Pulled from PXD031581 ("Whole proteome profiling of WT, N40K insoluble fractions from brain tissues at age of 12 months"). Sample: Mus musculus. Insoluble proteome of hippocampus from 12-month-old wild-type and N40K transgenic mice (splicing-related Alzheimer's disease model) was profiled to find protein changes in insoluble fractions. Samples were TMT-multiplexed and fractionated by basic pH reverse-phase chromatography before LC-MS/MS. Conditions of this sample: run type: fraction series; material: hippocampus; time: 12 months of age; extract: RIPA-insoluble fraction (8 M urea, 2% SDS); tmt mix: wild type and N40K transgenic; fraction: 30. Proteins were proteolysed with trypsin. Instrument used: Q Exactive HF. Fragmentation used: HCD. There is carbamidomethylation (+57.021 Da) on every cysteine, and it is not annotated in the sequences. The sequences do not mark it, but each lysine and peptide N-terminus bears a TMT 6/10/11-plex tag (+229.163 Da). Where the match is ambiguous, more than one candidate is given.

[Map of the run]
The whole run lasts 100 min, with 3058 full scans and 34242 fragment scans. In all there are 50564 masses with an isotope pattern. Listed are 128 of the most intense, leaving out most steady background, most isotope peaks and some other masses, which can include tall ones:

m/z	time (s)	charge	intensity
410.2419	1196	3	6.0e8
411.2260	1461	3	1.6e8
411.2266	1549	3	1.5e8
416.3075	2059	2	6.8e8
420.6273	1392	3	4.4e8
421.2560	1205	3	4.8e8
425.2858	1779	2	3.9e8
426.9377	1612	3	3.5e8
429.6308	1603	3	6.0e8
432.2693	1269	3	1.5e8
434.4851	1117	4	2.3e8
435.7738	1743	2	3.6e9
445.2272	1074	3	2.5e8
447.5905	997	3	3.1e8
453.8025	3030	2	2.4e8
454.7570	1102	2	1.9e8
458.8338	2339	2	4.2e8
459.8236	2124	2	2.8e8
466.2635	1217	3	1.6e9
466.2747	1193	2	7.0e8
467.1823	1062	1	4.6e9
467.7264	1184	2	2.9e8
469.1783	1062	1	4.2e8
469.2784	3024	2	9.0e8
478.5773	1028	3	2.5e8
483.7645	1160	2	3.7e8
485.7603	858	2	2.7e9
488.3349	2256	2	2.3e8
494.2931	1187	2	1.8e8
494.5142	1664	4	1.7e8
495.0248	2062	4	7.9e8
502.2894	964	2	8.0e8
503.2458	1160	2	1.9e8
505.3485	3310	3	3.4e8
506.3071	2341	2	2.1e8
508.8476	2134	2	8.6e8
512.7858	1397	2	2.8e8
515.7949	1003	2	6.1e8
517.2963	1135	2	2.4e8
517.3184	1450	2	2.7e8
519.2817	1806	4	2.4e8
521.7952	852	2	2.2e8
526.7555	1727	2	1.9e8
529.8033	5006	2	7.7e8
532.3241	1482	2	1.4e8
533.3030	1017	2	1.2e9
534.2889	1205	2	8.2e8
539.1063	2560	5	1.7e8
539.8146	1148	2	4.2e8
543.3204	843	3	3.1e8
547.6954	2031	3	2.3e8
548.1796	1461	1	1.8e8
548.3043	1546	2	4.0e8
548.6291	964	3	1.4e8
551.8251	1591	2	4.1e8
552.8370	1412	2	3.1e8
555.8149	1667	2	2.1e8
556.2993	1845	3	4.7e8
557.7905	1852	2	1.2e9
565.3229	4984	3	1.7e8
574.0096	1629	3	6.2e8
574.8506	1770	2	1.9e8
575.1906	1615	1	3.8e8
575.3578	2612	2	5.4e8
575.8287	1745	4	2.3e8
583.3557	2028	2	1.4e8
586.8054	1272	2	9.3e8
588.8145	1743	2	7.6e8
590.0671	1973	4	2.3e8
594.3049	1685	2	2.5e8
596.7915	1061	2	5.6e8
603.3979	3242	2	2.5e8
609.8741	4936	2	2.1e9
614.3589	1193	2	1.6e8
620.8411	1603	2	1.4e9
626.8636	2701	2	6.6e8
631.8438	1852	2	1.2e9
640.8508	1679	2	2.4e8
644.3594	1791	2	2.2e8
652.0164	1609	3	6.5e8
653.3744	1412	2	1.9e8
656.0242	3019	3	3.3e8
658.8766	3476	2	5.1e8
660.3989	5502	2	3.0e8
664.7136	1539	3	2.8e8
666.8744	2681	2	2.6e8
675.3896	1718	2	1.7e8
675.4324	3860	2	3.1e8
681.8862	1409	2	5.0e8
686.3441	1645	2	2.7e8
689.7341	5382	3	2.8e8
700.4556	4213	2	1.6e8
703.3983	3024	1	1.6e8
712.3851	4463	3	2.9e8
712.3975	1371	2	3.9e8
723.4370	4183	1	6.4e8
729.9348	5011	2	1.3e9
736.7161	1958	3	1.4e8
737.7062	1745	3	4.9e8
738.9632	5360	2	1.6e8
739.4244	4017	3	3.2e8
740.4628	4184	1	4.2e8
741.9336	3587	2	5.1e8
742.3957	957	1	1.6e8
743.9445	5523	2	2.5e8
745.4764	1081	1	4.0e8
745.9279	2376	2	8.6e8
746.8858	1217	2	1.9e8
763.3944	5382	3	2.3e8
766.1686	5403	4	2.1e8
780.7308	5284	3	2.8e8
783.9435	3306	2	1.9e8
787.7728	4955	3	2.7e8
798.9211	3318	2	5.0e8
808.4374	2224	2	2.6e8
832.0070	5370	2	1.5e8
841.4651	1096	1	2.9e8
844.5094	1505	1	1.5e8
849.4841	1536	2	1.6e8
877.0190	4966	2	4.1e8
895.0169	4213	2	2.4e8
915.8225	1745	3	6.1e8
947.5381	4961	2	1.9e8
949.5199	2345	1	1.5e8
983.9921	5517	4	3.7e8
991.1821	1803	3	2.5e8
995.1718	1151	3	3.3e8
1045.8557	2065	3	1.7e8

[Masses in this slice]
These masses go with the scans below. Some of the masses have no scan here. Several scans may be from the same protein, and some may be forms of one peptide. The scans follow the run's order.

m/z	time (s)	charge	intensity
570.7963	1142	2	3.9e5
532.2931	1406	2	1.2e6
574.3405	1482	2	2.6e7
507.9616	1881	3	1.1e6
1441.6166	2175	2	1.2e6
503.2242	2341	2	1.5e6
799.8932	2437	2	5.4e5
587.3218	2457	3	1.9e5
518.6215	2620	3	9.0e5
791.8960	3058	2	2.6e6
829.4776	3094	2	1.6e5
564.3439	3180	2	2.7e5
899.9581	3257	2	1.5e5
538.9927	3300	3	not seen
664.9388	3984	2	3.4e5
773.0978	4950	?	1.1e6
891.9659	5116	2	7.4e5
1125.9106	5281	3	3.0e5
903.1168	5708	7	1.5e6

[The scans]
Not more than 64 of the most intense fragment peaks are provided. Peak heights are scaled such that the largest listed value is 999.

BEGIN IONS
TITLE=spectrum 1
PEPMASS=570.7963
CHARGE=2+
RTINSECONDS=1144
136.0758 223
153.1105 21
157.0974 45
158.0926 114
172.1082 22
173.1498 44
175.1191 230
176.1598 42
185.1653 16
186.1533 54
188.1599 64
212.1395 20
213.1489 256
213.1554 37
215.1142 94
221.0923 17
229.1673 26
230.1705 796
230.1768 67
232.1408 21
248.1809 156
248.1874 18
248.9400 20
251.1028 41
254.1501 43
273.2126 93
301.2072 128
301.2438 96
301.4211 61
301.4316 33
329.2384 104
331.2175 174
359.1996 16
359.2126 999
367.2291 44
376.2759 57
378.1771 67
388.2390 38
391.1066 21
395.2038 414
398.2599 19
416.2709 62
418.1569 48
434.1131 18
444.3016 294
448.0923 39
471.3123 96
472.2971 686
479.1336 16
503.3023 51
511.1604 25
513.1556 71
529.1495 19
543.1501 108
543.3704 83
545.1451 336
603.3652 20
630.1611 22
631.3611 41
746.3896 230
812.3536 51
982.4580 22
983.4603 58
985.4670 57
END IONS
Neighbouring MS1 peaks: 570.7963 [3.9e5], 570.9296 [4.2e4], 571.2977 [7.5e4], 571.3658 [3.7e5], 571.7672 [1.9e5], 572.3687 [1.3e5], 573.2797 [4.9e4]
ID: VSSQDYGR
Reliability: confident, 99%
Competing matches: nothing close
Matched peaks:
- 175.1191: y1
- 232.1408: y2
- 395.2038: y3
- 812.3536: y7
- 329.2384: b1
- 416.2709: b2
- 503.3023: b3
- 631.3611: b4
- 746.3896: b5
- 158.0926: y1-17
- 215.1142: y2-17
- 378.1771: y3-17
- 398.2599: b2-18
- 301.2438: a1
- 603.3652: a4
- 418.1569: int SSQD
- 136.0758: Y immonium
- 230.1705: intact tag

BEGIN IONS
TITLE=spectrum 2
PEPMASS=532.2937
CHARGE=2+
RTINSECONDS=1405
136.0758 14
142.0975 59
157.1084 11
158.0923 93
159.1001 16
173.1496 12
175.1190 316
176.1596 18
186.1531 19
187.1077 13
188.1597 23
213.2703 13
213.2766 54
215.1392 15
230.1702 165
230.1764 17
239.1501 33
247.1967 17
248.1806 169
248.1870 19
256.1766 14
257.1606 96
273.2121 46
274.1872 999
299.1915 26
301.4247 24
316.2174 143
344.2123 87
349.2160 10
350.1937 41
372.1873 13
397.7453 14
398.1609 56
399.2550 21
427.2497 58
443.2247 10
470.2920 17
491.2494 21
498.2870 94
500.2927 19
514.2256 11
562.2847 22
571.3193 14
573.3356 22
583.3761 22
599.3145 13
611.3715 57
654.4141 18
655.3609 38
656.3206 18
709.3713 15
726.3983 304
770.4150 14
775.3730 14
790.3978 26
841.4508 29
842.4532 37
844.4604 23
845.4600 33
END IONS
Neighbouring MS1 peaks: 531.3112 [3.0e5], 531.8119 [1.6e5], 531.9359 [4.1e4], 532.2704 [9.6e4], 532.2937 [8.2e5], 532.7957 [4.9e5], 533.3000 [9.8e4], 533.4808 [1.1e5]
ID: NM[Oxidation]ALDVR
Reliability: confident, 98%
Competing matches: nothing close
Matched peaks:
- 175.1190: y1
- 274.1872: y2
- 573.3356: y5
- 344.2123: b1
- 491.2494: b2
- 562.2847: b3
- 790.3978: b5
- 157.1084: y1-18
- 158.0923: y1-17
- 256.1766: y2-18
- 257.1606: y2-17
- 372.1873: y3-17
- 427.2497: b2-64
- 498.2870: b3-64
- 611.3715: b4-64
- 726.3983: b5-64
- 316.2174: a1
- 500.2927: precursor-64^2+
- 230.1702: intact tag

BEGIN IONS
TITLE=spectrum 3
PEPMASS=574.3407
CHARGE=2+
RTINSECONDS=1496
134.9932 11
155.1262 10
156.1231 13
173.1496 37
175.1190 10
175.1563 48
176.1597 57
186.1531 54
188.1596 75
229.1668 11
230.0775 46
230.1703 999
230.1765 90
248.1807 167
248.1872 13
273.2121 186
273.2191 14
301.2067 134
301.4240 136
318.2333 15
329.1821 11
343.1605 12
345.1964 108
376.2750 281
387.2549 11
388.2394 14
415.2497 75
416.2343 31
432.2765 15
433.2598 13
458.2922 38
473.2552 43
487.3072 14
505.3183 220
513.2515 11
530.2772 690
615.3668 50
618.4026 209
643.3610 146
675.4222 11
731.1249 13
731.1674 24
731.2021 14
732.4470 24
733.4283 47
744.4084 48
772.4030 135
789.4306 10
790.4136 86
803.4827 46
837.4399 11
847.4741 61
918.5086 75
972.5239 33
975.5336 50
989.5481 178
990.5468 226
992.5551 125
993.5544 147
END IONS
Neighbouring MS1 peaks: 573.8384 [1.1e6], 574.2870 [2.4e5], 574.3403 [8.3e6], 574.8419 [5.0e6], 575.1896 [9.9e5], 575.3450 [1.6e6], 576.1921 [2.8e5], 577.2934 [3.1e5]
ID: DAGGIEK
Reliability: confident, 99%
Competing matches: nothing close
Matched peaks:
- 376.2750: y1
- 505.3183: y2
- 618.4026: y3
- 675.4222: y4
- 732.4470: y5
- 803.4827: y6
- 345.1964: b1
- 416.2343: b2
- 473.2552: b3
- 530.2772: b4
- 643.3610: b5
- 772.4030: b6
- 487.3072: y2-18
- 388.2394: a2
- 615.3668: a5
- 744.4084: a6
- 230.1703: intact tag

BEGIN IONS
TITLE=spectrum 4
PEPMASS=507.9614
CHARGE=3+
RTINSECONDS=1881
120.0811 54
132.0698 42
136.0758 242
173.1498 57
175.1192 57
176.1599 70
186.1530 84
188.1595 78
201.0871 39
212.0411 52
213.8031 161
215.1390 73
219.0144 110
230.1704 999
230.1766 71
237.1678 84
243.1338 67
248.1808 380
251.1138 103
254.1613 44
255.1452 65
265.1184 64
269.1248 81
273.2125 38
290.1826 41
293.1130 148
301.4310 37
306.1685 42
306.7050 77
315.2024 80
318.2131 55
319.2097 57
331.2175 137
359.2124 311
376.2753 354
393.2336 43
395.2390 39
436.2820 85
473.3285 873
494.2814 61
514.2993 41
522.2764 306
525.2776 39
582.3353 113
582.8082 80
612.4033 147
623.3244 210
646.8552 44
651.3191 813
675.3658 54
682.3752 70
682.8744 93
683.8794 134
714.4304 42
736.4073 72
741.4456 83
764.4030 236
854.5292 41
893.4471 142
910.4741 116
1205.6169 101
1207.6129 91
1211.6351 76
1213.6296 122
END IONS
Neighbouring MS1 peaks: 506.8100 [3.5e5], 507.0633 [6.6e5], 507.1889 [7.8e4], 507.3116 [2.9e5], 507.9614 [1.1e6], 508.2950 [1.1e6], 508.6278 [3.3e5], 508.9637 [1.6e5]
ID: EYELERPK
Reliability: confident, 99%
Competing matches: nothing close
Matched peaks:
- 376.2753: y1
- 473.3285: y2
- 237.1678: y2^2+
- 436.2820: y5^2+
- 582.3353: y7^2+
- 359.2124: b1
- 522.2764: b2
- 651.3191: b3
- 764.4030: b4
- 893.4471: b5
- 525.2776: b6^2+
- 612.4033: y3-17
- 306.7050: y3-17^2+
- 741.4456: y4-17
- 854.5292: y5-17
- 331.2175: a1
- 494.2814: a2
- 623.3244: a3
- 736.4073: a4
- 215.1390: int EL-28
- 243.1338: int EL
- 254.1613: int RP
- 265.1184: int YE-28
- 293.1130: int YE
- 136.0758: Y immonium
- 230.1704: intact tag

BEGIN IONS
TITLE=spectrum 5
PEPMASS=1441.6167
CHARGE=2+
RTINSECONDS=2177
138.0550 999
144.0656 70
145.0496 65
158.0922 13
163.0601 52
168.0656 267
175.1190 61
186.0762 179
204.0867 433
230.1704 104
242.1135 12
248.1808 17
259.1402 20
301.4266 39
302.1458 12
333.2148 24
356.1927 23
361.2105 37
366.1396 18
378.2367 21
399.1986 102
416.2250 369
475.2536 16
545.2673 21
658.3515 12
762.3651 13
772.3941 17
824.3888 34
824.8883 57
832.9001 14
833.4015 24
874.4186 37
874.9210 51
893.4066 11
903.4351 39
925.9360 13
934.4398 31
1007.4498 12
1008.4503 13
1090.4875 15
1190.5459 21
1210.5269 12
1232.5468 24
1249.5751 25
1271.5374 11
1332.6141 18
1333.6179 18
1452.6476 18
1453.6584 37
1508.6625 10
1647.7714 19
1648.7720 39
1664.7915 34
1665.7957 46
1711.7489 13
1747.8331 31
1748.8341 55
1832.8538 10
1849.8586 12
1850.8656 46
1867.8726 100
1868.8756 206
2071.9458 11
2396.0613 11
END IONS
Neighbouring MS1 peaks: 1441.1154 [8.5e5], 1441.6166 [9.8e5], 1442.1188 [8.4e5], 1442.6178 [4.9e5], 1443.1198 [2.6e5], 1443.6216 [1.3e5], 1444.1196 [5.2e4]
ID: MN[Glycan:HexNAc2Hex5]GTEMNLEPGSR via the M+1 peak
Reliability: probable, 90%
Competing matches: nothing close
Matched peaks:
- 175.1190: y1
- 416.2250: y4
- 545.2673: y5
- 658.3515: y6
- 772.3941: y7
- 903.4351: y8
- 1190.5459: y11
- 361.2105: b1
- 475.2536: b2
- 762.3651: b5
- 893.4066: b6
- 1007.4498: b7
- 1249.5751: b9
- 158.0922: y1-17
- 302.1458: y3-17
- 399.1986: y4-17
- 1232.5468: b9-17
- 333.2148: a1
- 138.0550: ox HexNAc fragment
- 144.0656: ox HexNAc fragment
- 168.0656: ox HexNAc-2H2O
- 186.0762: ox HexNAc-H2O
- 204.0867: ox HexNAc
- 366.1396: ox HexHexNAc
- 832.9001: Y0^2+
- 934.4398: Y1^2+
- 1664.7915: Y0
- 1867.8726: Y1
- 242.1135: int PGS
- 230.1704: intact tag
- 833.4015: Y0^2+ M+1
- 1008.4503: b7 M+1
- 1665.7957: Y0 M+1
- 1868.8756: Y1 M+1

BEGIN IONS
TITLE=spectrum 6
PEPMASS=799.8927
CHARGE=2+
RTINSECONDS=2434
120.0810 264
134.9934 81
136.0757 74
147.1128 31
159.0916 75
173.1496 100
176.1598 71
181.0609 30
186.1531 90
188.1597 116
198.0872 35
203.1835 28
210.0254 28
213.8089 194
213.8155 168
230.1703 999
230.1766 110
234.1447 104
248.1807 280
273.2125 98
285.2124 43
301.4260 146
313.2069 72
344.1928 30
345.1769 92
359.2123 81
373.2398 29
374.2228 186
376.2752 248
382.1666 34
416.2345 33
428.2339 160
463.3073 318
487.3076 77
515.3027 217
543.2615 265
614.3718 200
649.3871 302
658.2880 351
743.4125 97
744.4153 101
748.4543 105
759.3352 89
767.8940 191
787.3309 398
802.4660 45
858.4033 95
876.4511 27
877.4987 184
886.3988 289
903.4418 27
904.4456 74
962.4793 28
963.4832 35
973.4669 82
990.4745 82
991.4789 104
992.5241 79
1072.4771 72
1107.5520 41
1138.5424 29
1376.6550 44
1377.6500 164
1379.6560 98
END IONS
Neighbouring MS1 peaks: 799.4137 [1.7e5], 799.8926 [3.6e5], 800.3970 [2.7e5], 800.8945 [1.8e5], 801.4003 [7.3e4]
ID: M[Oxidation]DDDEVWSK
Reliability: confident, 99%
Competing matches: nothing close
Matched peaks:
- 376.2752: y1
- 463.3073: y2
- 649.3871: y3
- 748.4543: y4
- 877.4987: y5
- 992.5241: y6
- 1107.5520: y7
- 428.2339: b2-64
- 543.2615: b3-64
- 658.2880: b4-64
- 787.3309: b5-64
- 886.3988: b6-64
- 1072.4771: b7-64
- 767.8940: precursor-64^2+
- 159.0916: W immonium
- 230.1703: intact tag

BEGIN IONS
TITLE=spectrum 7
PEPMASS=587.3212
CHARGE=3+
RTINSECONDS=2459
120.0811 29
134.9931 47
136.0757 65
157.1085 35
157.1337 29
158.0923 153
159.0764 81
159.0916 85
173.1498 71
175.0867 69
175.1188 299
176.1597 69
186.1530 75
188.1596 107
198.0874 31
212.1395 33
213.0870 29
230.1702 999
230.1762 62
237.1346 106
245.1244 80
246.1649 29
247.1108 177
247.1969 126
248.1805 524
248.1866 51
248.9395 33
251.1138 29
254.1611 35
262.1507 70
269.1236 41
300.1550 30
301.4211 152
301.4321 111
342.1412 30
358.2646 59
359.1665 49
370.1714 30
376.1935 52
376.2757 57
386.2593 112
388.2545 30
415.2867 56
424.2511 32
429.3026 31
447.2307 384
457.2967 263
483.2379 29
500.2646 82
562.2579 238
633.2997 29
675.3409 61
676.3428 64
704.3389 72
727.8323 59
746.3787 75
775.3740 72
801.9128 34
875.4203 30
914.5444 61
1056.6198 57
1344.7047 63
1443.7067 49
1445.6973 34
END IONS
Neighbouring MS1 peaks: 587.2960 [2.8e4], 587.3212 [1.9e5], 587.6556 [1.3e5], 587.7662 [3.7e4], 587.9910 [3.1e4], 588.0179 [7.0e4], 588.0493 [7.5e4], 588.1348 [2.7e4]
ID: WGCAAAGKPRPM
Reliability: probable, 90%
Competing matches: nothing close
Matched peaks:
- 247.1108: y2
- 500.2646: y4
- 914.5444: y6
- 1056.6198: y8
- 1344.7047: y11
- 633.2997: b3
- 704.3389: b4
- 775.3740: b5
- 483.2379: y4-17
- 388.2545: a1
- 676.3428: a4
- 159.0916: W immonium
- 230.1702: intact tag

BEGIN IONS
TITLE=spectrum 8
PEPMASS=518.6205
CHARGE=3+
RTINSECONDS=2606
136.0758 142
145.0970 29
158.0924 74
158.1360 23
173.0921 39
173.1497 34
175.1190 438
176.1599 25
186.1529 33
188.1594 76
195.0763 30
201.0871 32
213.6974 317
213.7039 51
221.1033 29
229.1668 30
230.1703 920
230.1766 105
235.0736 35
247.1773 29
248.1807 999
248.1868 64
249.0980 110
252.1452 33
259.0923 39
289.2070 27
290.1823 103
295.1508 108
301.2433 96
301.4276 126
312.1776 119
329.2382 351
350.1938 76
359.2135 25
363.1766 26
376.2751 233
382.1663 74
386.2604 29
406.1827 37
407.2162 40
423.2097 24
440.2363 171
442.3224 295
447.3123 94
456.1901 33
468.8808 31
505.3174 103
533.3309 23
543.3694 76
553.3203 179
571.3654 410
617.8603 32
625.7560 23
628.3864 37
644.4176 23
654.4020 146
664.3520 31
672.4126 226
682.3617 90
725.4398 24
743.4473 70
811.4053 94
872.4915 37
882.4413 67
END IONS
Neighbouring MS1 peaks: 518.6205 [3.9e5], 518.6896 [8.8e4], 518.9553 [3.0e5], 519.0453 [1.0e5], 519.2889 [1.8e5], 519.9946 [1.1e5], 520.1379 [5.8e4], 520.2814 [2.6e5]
ID: VLETAEEIQHR
Reliability: confident, 99%
Competing matches: nothing close
Matched peaks:
- 175.1190: y1
- 312.1776: y2
- 440.2363: y3
- 553.3203: y4
- 682.3617: y5
- 811.4053: y6
- 882.4413: y7
- 329.2382: b1
- 442.3224: b2
- 571.3654: b3
- 672.4126: b4
- 743.4473: b5
- 872.4915: b6
- 158.0924: y1-17
- 295.1508: y2-17
- 423.2097: y3-17
- 664.3520: y5-18
- 654.4020: b4-18
- 725.4398: b5-18
- 301.2433: a1
- 543.3694: a3
- 644.4176: a4
- 145.0970: int TA-28
- 173.0921: int TA
- 201.0871: int AE
- 259.0923: int EE
- 230.1703: intact tag

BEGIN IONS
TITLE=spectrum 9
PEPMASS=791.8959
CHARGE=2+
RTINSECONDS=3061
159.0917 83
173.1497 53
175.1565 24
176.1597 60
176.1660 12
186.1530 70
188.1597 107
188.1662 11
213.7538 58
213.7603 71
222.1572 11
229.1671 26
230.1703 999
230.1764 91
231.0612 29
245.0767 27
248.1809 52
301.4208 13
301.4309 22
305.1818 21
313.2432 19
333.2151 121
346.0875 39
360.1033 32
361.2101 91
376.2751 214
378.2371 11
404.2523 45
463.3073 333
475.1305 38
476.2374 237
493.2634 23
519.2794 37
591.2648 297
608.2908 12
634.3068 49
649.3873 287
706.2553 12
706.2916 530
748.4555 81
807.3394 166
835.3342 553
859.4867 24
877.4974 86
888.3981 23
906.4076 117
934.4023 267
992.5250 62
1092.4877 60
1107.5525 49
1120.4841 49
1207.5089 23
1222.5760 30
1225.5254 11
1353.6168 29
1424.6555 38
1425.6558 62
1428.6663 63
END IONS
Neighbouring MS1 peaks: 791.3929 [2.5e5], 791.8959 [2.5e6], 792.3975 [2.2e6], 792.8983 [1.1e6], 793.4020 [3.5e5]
Compared with scan 6, the neutral mass is about 15.99 Da lighter. Recurring here: that scan's y1, y2, y3, y4, y5, y6 and y7.
ID: MDDDEVWSK
Reliability: confident, 99%
Competing matches: nothing close
Matched peaks:
- 376.2751: y1
- 463.3073: y2
- 649.3873: y3
- 748.4555: y4
- 877.4974: y5
- 992.5250: y6
- 1107.5525: y7
- 1222.5760: y8
- 361.2101: b1
- 476.2374: b2
- 591.2648: b3
- 706.2916: b4
- 835.3342: b5
- 934.4023: b6
- 1120.4841: b7
- 1207.5089: b8
- 859.4867: y5-18
- 333.2151: a1
- 807.3394: a5
- 906.4076: a6
- 1092.4877: a7
- 231.0612: int DD
- 245.0767: int DE
- 346.0875: int DDD
- 360.1033: int DDE
- 475.1305: int DDDE
- 159.0917: W immonium
- 230.1703: intact tag

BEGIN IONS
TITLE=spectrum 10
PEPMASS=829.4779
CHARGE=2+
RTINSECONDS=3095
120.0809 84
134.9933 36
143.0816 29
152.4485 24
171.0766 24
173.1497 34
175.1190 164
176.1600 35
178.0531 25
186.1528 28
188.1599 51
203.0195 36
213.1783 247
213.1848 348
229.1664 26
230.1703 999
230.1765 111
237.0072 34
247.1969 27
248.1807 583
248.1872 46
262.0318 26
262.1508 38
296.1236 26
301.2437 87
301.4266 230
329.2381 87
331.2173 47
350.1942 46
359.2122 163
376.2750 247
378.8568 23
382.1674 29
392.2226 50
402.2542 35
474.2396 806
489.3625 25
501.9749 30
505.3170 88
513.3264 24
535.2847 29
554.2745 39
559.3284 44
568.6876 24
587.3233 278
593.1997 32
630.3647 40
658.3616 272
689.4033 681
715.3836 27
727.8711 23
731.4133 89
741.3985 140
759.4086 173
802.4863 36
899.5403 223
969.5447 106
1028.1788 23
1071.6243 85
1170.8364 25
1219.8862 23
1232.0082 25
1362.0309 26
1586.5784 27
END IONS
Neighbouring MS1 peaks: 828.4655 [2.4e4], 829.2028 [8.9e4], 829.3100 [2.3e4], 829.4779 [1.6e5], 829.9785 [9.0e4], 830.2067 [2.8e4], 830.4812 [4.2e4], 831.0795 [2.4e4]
ID: EDIATPLPSEK
Reliability: confident, 99%
Competing matches: nothing close
Matched peaks:
- 376.2750: y1
- 505.3170: y2
- 689.4033: y4
- 802.4863: y5
- 899.5403: y6
- 1071.6243: y8
- 359.2122: b1
- 474.2396: b2
- 587.3233: b3
- 658.3616: b4
- 759.4086: b5
- 969.5447: b7
- 741.3985: b5-18
- 331.2173: a1
- 559.3284: a3
- 630.3647: a4
- 731.4133: a5
- 230.1703: intact tag

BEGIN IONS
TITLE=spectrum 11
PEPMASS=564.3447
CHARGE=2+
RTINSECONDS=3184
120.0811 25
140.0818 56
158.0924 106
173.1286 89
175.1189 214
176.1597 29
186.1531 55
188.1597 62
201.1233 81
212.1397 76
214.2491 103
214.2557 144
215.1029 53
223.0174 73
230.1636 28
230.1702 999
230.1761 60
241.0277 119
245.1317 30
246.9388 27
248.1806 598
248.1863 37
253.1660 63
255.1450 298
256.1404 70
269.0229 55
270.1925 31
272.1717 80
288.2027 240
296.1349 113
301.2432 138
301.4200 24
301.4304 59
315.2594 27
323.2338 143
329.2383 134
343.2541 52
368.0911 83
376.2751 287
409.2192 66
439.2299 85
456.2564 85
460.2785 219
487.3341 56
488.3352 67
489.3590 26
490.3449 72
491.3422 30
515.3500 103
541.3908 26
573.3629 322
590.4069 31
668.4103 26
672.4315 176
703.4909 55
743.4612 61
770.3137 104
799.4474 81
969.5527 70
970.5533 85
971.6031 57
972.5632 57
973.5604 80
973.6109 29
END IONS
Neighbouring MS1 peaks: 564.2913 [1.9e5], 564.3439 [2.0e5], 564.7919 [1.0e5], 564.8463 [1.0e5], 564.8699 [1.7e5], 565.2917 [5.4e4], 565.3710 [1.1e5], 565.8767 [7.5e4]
ID: VMLVPSPR
Reliability: confident, 99%
Competing matches: nothing close
Matched peaks:
- 175.1189: y1
- 272.1717: y2
- 456.2564: y4
- 668.4103: y6
- 799.4474: y7
- 329.2383: b1
- 460.2785: b2
- 573.3629: b3
- 672.4315: b4
- 158.0924: y1-17
- 255.1450: y2-17
- 439.2299: y4-17
- 301.2432: a1
- 230.1702: intact tag

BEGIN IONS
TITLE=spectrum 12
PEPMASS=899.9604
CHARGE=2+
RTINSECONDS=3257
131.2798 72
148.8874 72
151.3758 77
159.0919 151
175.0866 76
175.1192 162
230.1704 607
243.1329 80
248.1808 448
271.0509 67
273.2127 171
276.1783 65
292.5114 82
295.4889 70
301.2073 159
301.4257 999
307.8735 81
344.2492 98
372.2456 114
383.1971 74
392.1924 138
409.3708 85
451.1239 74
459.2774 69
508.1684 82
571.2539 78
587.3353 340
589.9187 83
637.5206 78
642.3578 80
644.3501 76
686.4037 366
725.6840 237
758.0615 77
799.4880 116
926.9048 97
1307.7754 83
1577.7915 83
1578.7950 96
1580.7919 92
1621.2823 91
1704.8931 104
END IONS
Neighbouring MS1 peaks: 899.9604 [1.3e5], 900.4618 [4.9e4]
ID: AASQVLNSM[Oxidation]WQYR
Reliability: confident, 99%
Competing matches: nothing close
Matched peaks:
- 175.1192: y1
- 301.2073: b1
- 372.2456: b2
- 459.2774: b3
- 587.3353: b4
- 686.4037: b5
- 799.4880: b6
- 273.2127: a1
- 344.2492: a2
- 159.0919: W immonium
- 230.1704: intact tag

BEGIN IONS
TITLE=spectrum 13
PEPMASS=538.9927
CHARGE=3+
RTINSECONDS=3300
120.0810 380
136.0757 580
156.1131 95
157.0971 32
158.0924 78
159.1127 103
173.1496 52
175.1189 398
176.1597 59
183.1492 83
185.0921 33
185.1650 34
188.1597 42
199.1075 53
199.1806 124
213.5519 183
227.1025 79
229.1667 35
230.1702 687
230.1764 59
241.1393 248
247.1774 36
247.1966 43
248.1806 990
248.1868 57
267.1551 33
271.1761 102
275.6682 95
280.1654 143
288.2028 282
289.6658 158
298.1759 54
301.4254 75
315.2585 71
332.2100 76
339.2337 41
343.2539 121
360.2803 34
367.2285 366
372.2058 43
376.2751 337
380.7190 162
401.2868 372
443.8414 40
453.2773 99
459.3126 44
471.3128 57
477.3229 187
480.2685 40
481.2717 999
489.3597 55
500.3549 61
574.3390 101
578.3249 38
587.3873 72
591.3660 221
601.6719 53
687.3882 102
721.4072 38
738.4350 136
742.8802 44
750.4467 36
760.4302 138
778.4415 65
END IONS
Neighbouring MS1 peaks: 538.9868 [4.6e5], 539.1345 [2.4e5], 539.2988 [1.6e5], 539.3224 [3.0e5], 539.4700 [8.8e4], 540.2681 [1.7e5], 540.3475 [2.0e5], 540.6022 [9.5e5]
ID: none found

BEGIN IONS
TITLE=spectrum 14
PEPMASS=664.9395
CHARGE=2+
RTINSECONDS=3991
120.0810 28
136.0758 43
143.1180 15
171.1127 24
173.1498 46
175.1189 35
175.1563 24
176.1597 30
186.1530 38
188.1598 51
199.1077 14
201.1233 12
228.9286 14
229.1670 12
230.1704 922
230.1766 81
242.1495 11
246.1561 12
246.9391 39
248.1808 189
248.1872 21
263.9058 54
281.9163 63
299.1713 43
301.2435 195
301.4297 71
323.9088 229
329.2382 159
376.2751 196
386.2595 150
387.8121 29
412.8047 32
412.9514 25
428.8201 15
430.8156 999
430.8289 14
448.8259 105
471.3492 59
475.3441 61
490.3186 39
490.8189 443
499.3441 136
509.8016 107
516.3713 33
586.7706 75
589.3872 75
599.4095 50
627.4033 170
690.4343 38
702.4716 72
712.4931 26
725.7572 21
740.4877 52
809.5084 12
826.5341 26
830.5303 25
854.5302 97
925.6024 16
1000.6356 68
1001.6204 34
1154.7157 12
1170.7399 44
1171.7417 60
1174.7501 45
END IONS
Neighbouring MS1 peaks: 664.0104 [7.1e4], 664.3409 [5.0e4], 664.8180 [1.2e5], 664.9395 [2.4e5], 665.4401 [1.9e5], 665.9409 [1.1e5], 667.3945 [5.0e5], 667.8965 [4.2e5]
ID: VGLQLNVK
Reliability: confident, 99%
Competing matches: nothing close
Matched peaks:
- 376.2751: y1
- 475.3441: y2
- 589.3872: y3
- 702.4716: y4
- 830.5303: y5
- 1000.6356: y7
- 329.2382: b1
- 386.2595: b2
- 499.3441: b3
- 627.4033: b4
- 740.4877: b5
- 854.5302: b6
- 301.2435: a1
- 471.3492: a3
- 599.4095: a4
- 712.4931: a5
- 826.5341: a6
- 299.1713: int GLQ
- 230.1704: intact tag

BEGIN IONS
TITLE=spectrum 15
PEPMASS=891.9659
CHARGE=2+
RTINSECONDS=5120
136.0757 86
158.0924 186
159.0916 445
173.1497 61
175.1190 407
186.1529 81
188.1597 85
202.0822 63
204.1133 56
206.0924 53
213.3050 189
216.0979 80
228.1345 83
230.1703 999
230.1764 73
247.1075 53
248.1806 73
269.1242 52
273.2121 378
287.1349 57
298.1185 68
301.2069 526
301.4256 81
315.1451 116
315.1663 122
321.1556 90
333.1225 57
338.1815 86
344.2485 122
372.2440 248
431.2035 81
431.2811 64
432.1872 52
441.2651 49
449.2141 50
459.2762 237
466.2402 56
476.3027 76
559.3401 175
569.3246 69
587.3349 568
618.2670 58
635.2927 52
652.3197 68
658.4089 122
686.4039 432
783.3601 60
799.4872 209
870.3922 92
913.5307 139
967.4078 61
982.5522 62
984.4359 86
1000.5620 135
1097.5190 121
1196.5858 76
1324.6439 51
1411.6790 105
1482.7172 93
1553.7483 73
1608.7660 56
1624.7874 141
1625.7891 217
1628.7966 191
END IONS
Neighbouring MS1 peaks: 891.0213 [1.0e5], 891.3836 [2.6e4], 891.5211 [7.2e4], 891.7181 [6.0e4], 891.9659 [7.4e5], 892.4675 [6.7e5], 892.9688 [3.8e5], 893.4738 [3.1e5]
Compared with scan 12, the neutral mass is about 15.99 Da lighter. The peaks in common include that scan's b1, b2, b3, b4, b5, b6 and y1.
ID: AASQVLNSMWQYR
Reliability: confident, 99%
Competing matches: nothing close
Matched peaks:
- 175.1190: y1
- 338.1815: y2
- 466.2402: y3
- 652.3197: y4
- 783.3601: y5
- 870.3922: y6
- 984.4359: y7
- 1097.5190: y8
- 1196.5858: y9
- 1324.6439: y10
- 1411.6790: y11
- 1482.7172: y12
- 301.2069: b1
- 372.2440: b2
- 459.2762: b3
- 587.3349: b4
- 686.4039: b5
- 799.4872: b6
- 913.5307: b7
- 1000.5620: b8
- 158.0924: y1-17
- 321.1556: y2-17
- 449.2141: y3-17
- 635.2927: y4-17
- 967.4078: y7-17
- 441.2651: b3-18
- 569.3246: b4-18
- 982.5522: b8-18
- 273.2121: a1
- 344.2485: a2
- 431.2811: a3
- 559.3401: a4
- 658.4089: a5
- 202.0822: int NS
- 216.0979: int SQ
- 228.1345: int QV
- 269.1242: int ASQ-18
- 287.1349: int ASQ
- 315.1451: int WQ
- 315.1663: int SQV
- 333.1225: int NSM
- 136.0757: Y immonium
- 159.0916: W immonium
- 230.1703: intact tag

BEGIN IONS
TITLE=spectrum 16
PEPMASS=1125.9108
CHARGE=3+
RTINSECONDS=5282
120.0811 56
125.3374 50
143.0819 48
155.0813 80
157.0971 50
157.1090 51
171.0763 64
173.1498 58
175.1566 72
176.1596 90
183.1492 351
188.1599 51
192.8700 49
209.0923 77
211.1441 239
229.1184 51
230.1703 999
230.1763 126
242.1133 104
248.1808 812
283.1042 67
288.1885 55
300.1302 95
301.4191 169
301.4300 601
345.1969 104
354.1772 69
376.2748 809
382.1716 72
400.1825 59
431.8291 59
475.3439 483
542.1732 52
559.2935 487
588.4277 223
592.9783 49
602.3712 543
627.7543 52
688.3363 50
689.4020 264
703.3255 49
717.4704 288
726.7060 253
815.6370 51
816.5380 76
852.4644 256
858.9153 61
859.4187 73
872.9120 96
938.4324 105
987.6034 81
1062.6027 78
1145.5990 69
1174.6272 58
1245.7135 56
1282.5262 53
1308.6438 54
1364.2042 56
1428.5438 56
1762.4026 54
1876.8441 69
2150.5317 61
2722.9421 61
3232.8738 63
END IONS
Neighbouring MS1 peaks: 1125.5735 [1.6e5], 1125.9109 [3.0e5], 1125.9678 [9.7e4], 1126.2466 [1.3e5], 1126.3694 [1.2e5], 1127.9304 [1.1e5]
ID: DVDERN[Deamidated]ECGQTPLMIAAEQGNVEIVK via the M+1 peak
Reliability: likely, 65%
Competing matches: DVDERNECGQ[Deamidated]TPLMIAAEQGNVEIVK via the M+1 peak (unlikely, 15%); DVDERNECGQTPLMIAAEQGNVEIVK via the M+2 peak (unlikely, 10%)
A deamidated peptide is hard to tell from a heavier isotope of the unmodified one.
Matched peaks for the first candidate:
- 376.2748: y1
- 475.3439: y2
- 588.4277: y3
- 717.4704: y4
- 816.5380: y5
- 987.6034: y7
- 345.1969: b1
- 559.2935: b3
- 688.3363: b4
- 872.9120: b13^2+
- 938.4324: b14^2+
- 300.1302: int QGN
- 400.1825: int AAEQ
- 230.1703: intact tag

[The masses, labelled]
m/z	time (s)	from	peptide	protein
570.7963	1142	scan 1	VSSQDYGR	Spta1
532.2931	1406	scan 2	NM[Oxidation]ALDVR	Ctnnd2 (or a close relative)
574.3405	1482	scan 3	DAGGIEK	Ctnnd2
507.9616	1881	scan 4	EYELERPK	Bltp1
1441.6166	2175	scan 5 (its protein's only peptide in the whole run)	MN[Glycan:HexNAc2Hex5]GTEMNLEPGSR via the M+1 peak	Cntn2 (rests on one peptide)
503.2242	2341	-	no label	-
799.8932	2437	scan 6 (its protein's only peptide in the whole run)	M[Oxidation]DDDEVWSK	Grm5 (rests on one peptide)
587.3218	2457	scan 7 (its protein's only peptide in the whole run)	WGCAAAGKPRPM	Cntn2 (rests on one peptide)
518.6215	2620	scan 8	VLETAEEIQHR	Spta1
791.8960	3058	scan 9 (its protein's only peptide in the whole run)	MDDDEVWSK	Grm5 (rests on one peptide)
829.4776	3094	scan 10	EDIATPLPSEK	Bltp1
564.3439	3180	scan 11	VMLVPSPR	Bltp1
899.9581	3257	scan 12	AASQVLNSM[Oxidation]WQYR	Ctnnd2
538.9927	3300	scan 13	no label	-
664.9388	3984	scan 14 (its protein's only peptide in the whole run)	VGLQLNVK	Ephb6 (rests on one peptide)
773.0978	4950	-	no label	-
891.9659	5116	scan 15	AASQVLNSMWQYR	Ctnnd2
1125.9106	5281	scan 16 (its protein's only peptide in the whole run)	DVDERN[Deamidated]ECGQTPLMIAAEQGNVEIVK via the M+1 peak (uncertain)	Kidins220 (rests on one peptide)
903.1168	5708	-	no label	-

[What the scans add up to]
- Scans 1 and 8: 2 peptides of Spectrin alpha chain, erythrocytic 1 (Spta1, P08032). These scans cover residues 16-26 and 1734-1741 of its 2415 residues.
- Scans 2, 3, 12 and 15: 3 peptides of Catenin delta-2 (Ctnnd2, O35927). These scans cover residues 940-946, 1005-1011 and 1030-1042 of its 1247 residues. 1 of the peptides could also come from a close relative.
- Scans 4, 10 and 11: 3 peptides of Bridge-like lipid transfer protein family member 1 (Bltp1, A2AAE1). These scans cover residues 259-266, 950-957 and 2939-2949 of its 5005 residues.
- Scans 5 and 7: 2 peptides of Contactin-2 (Cntn2, Q61330). These scans cover residues 77-89 and 348-359 of its 1040 residues.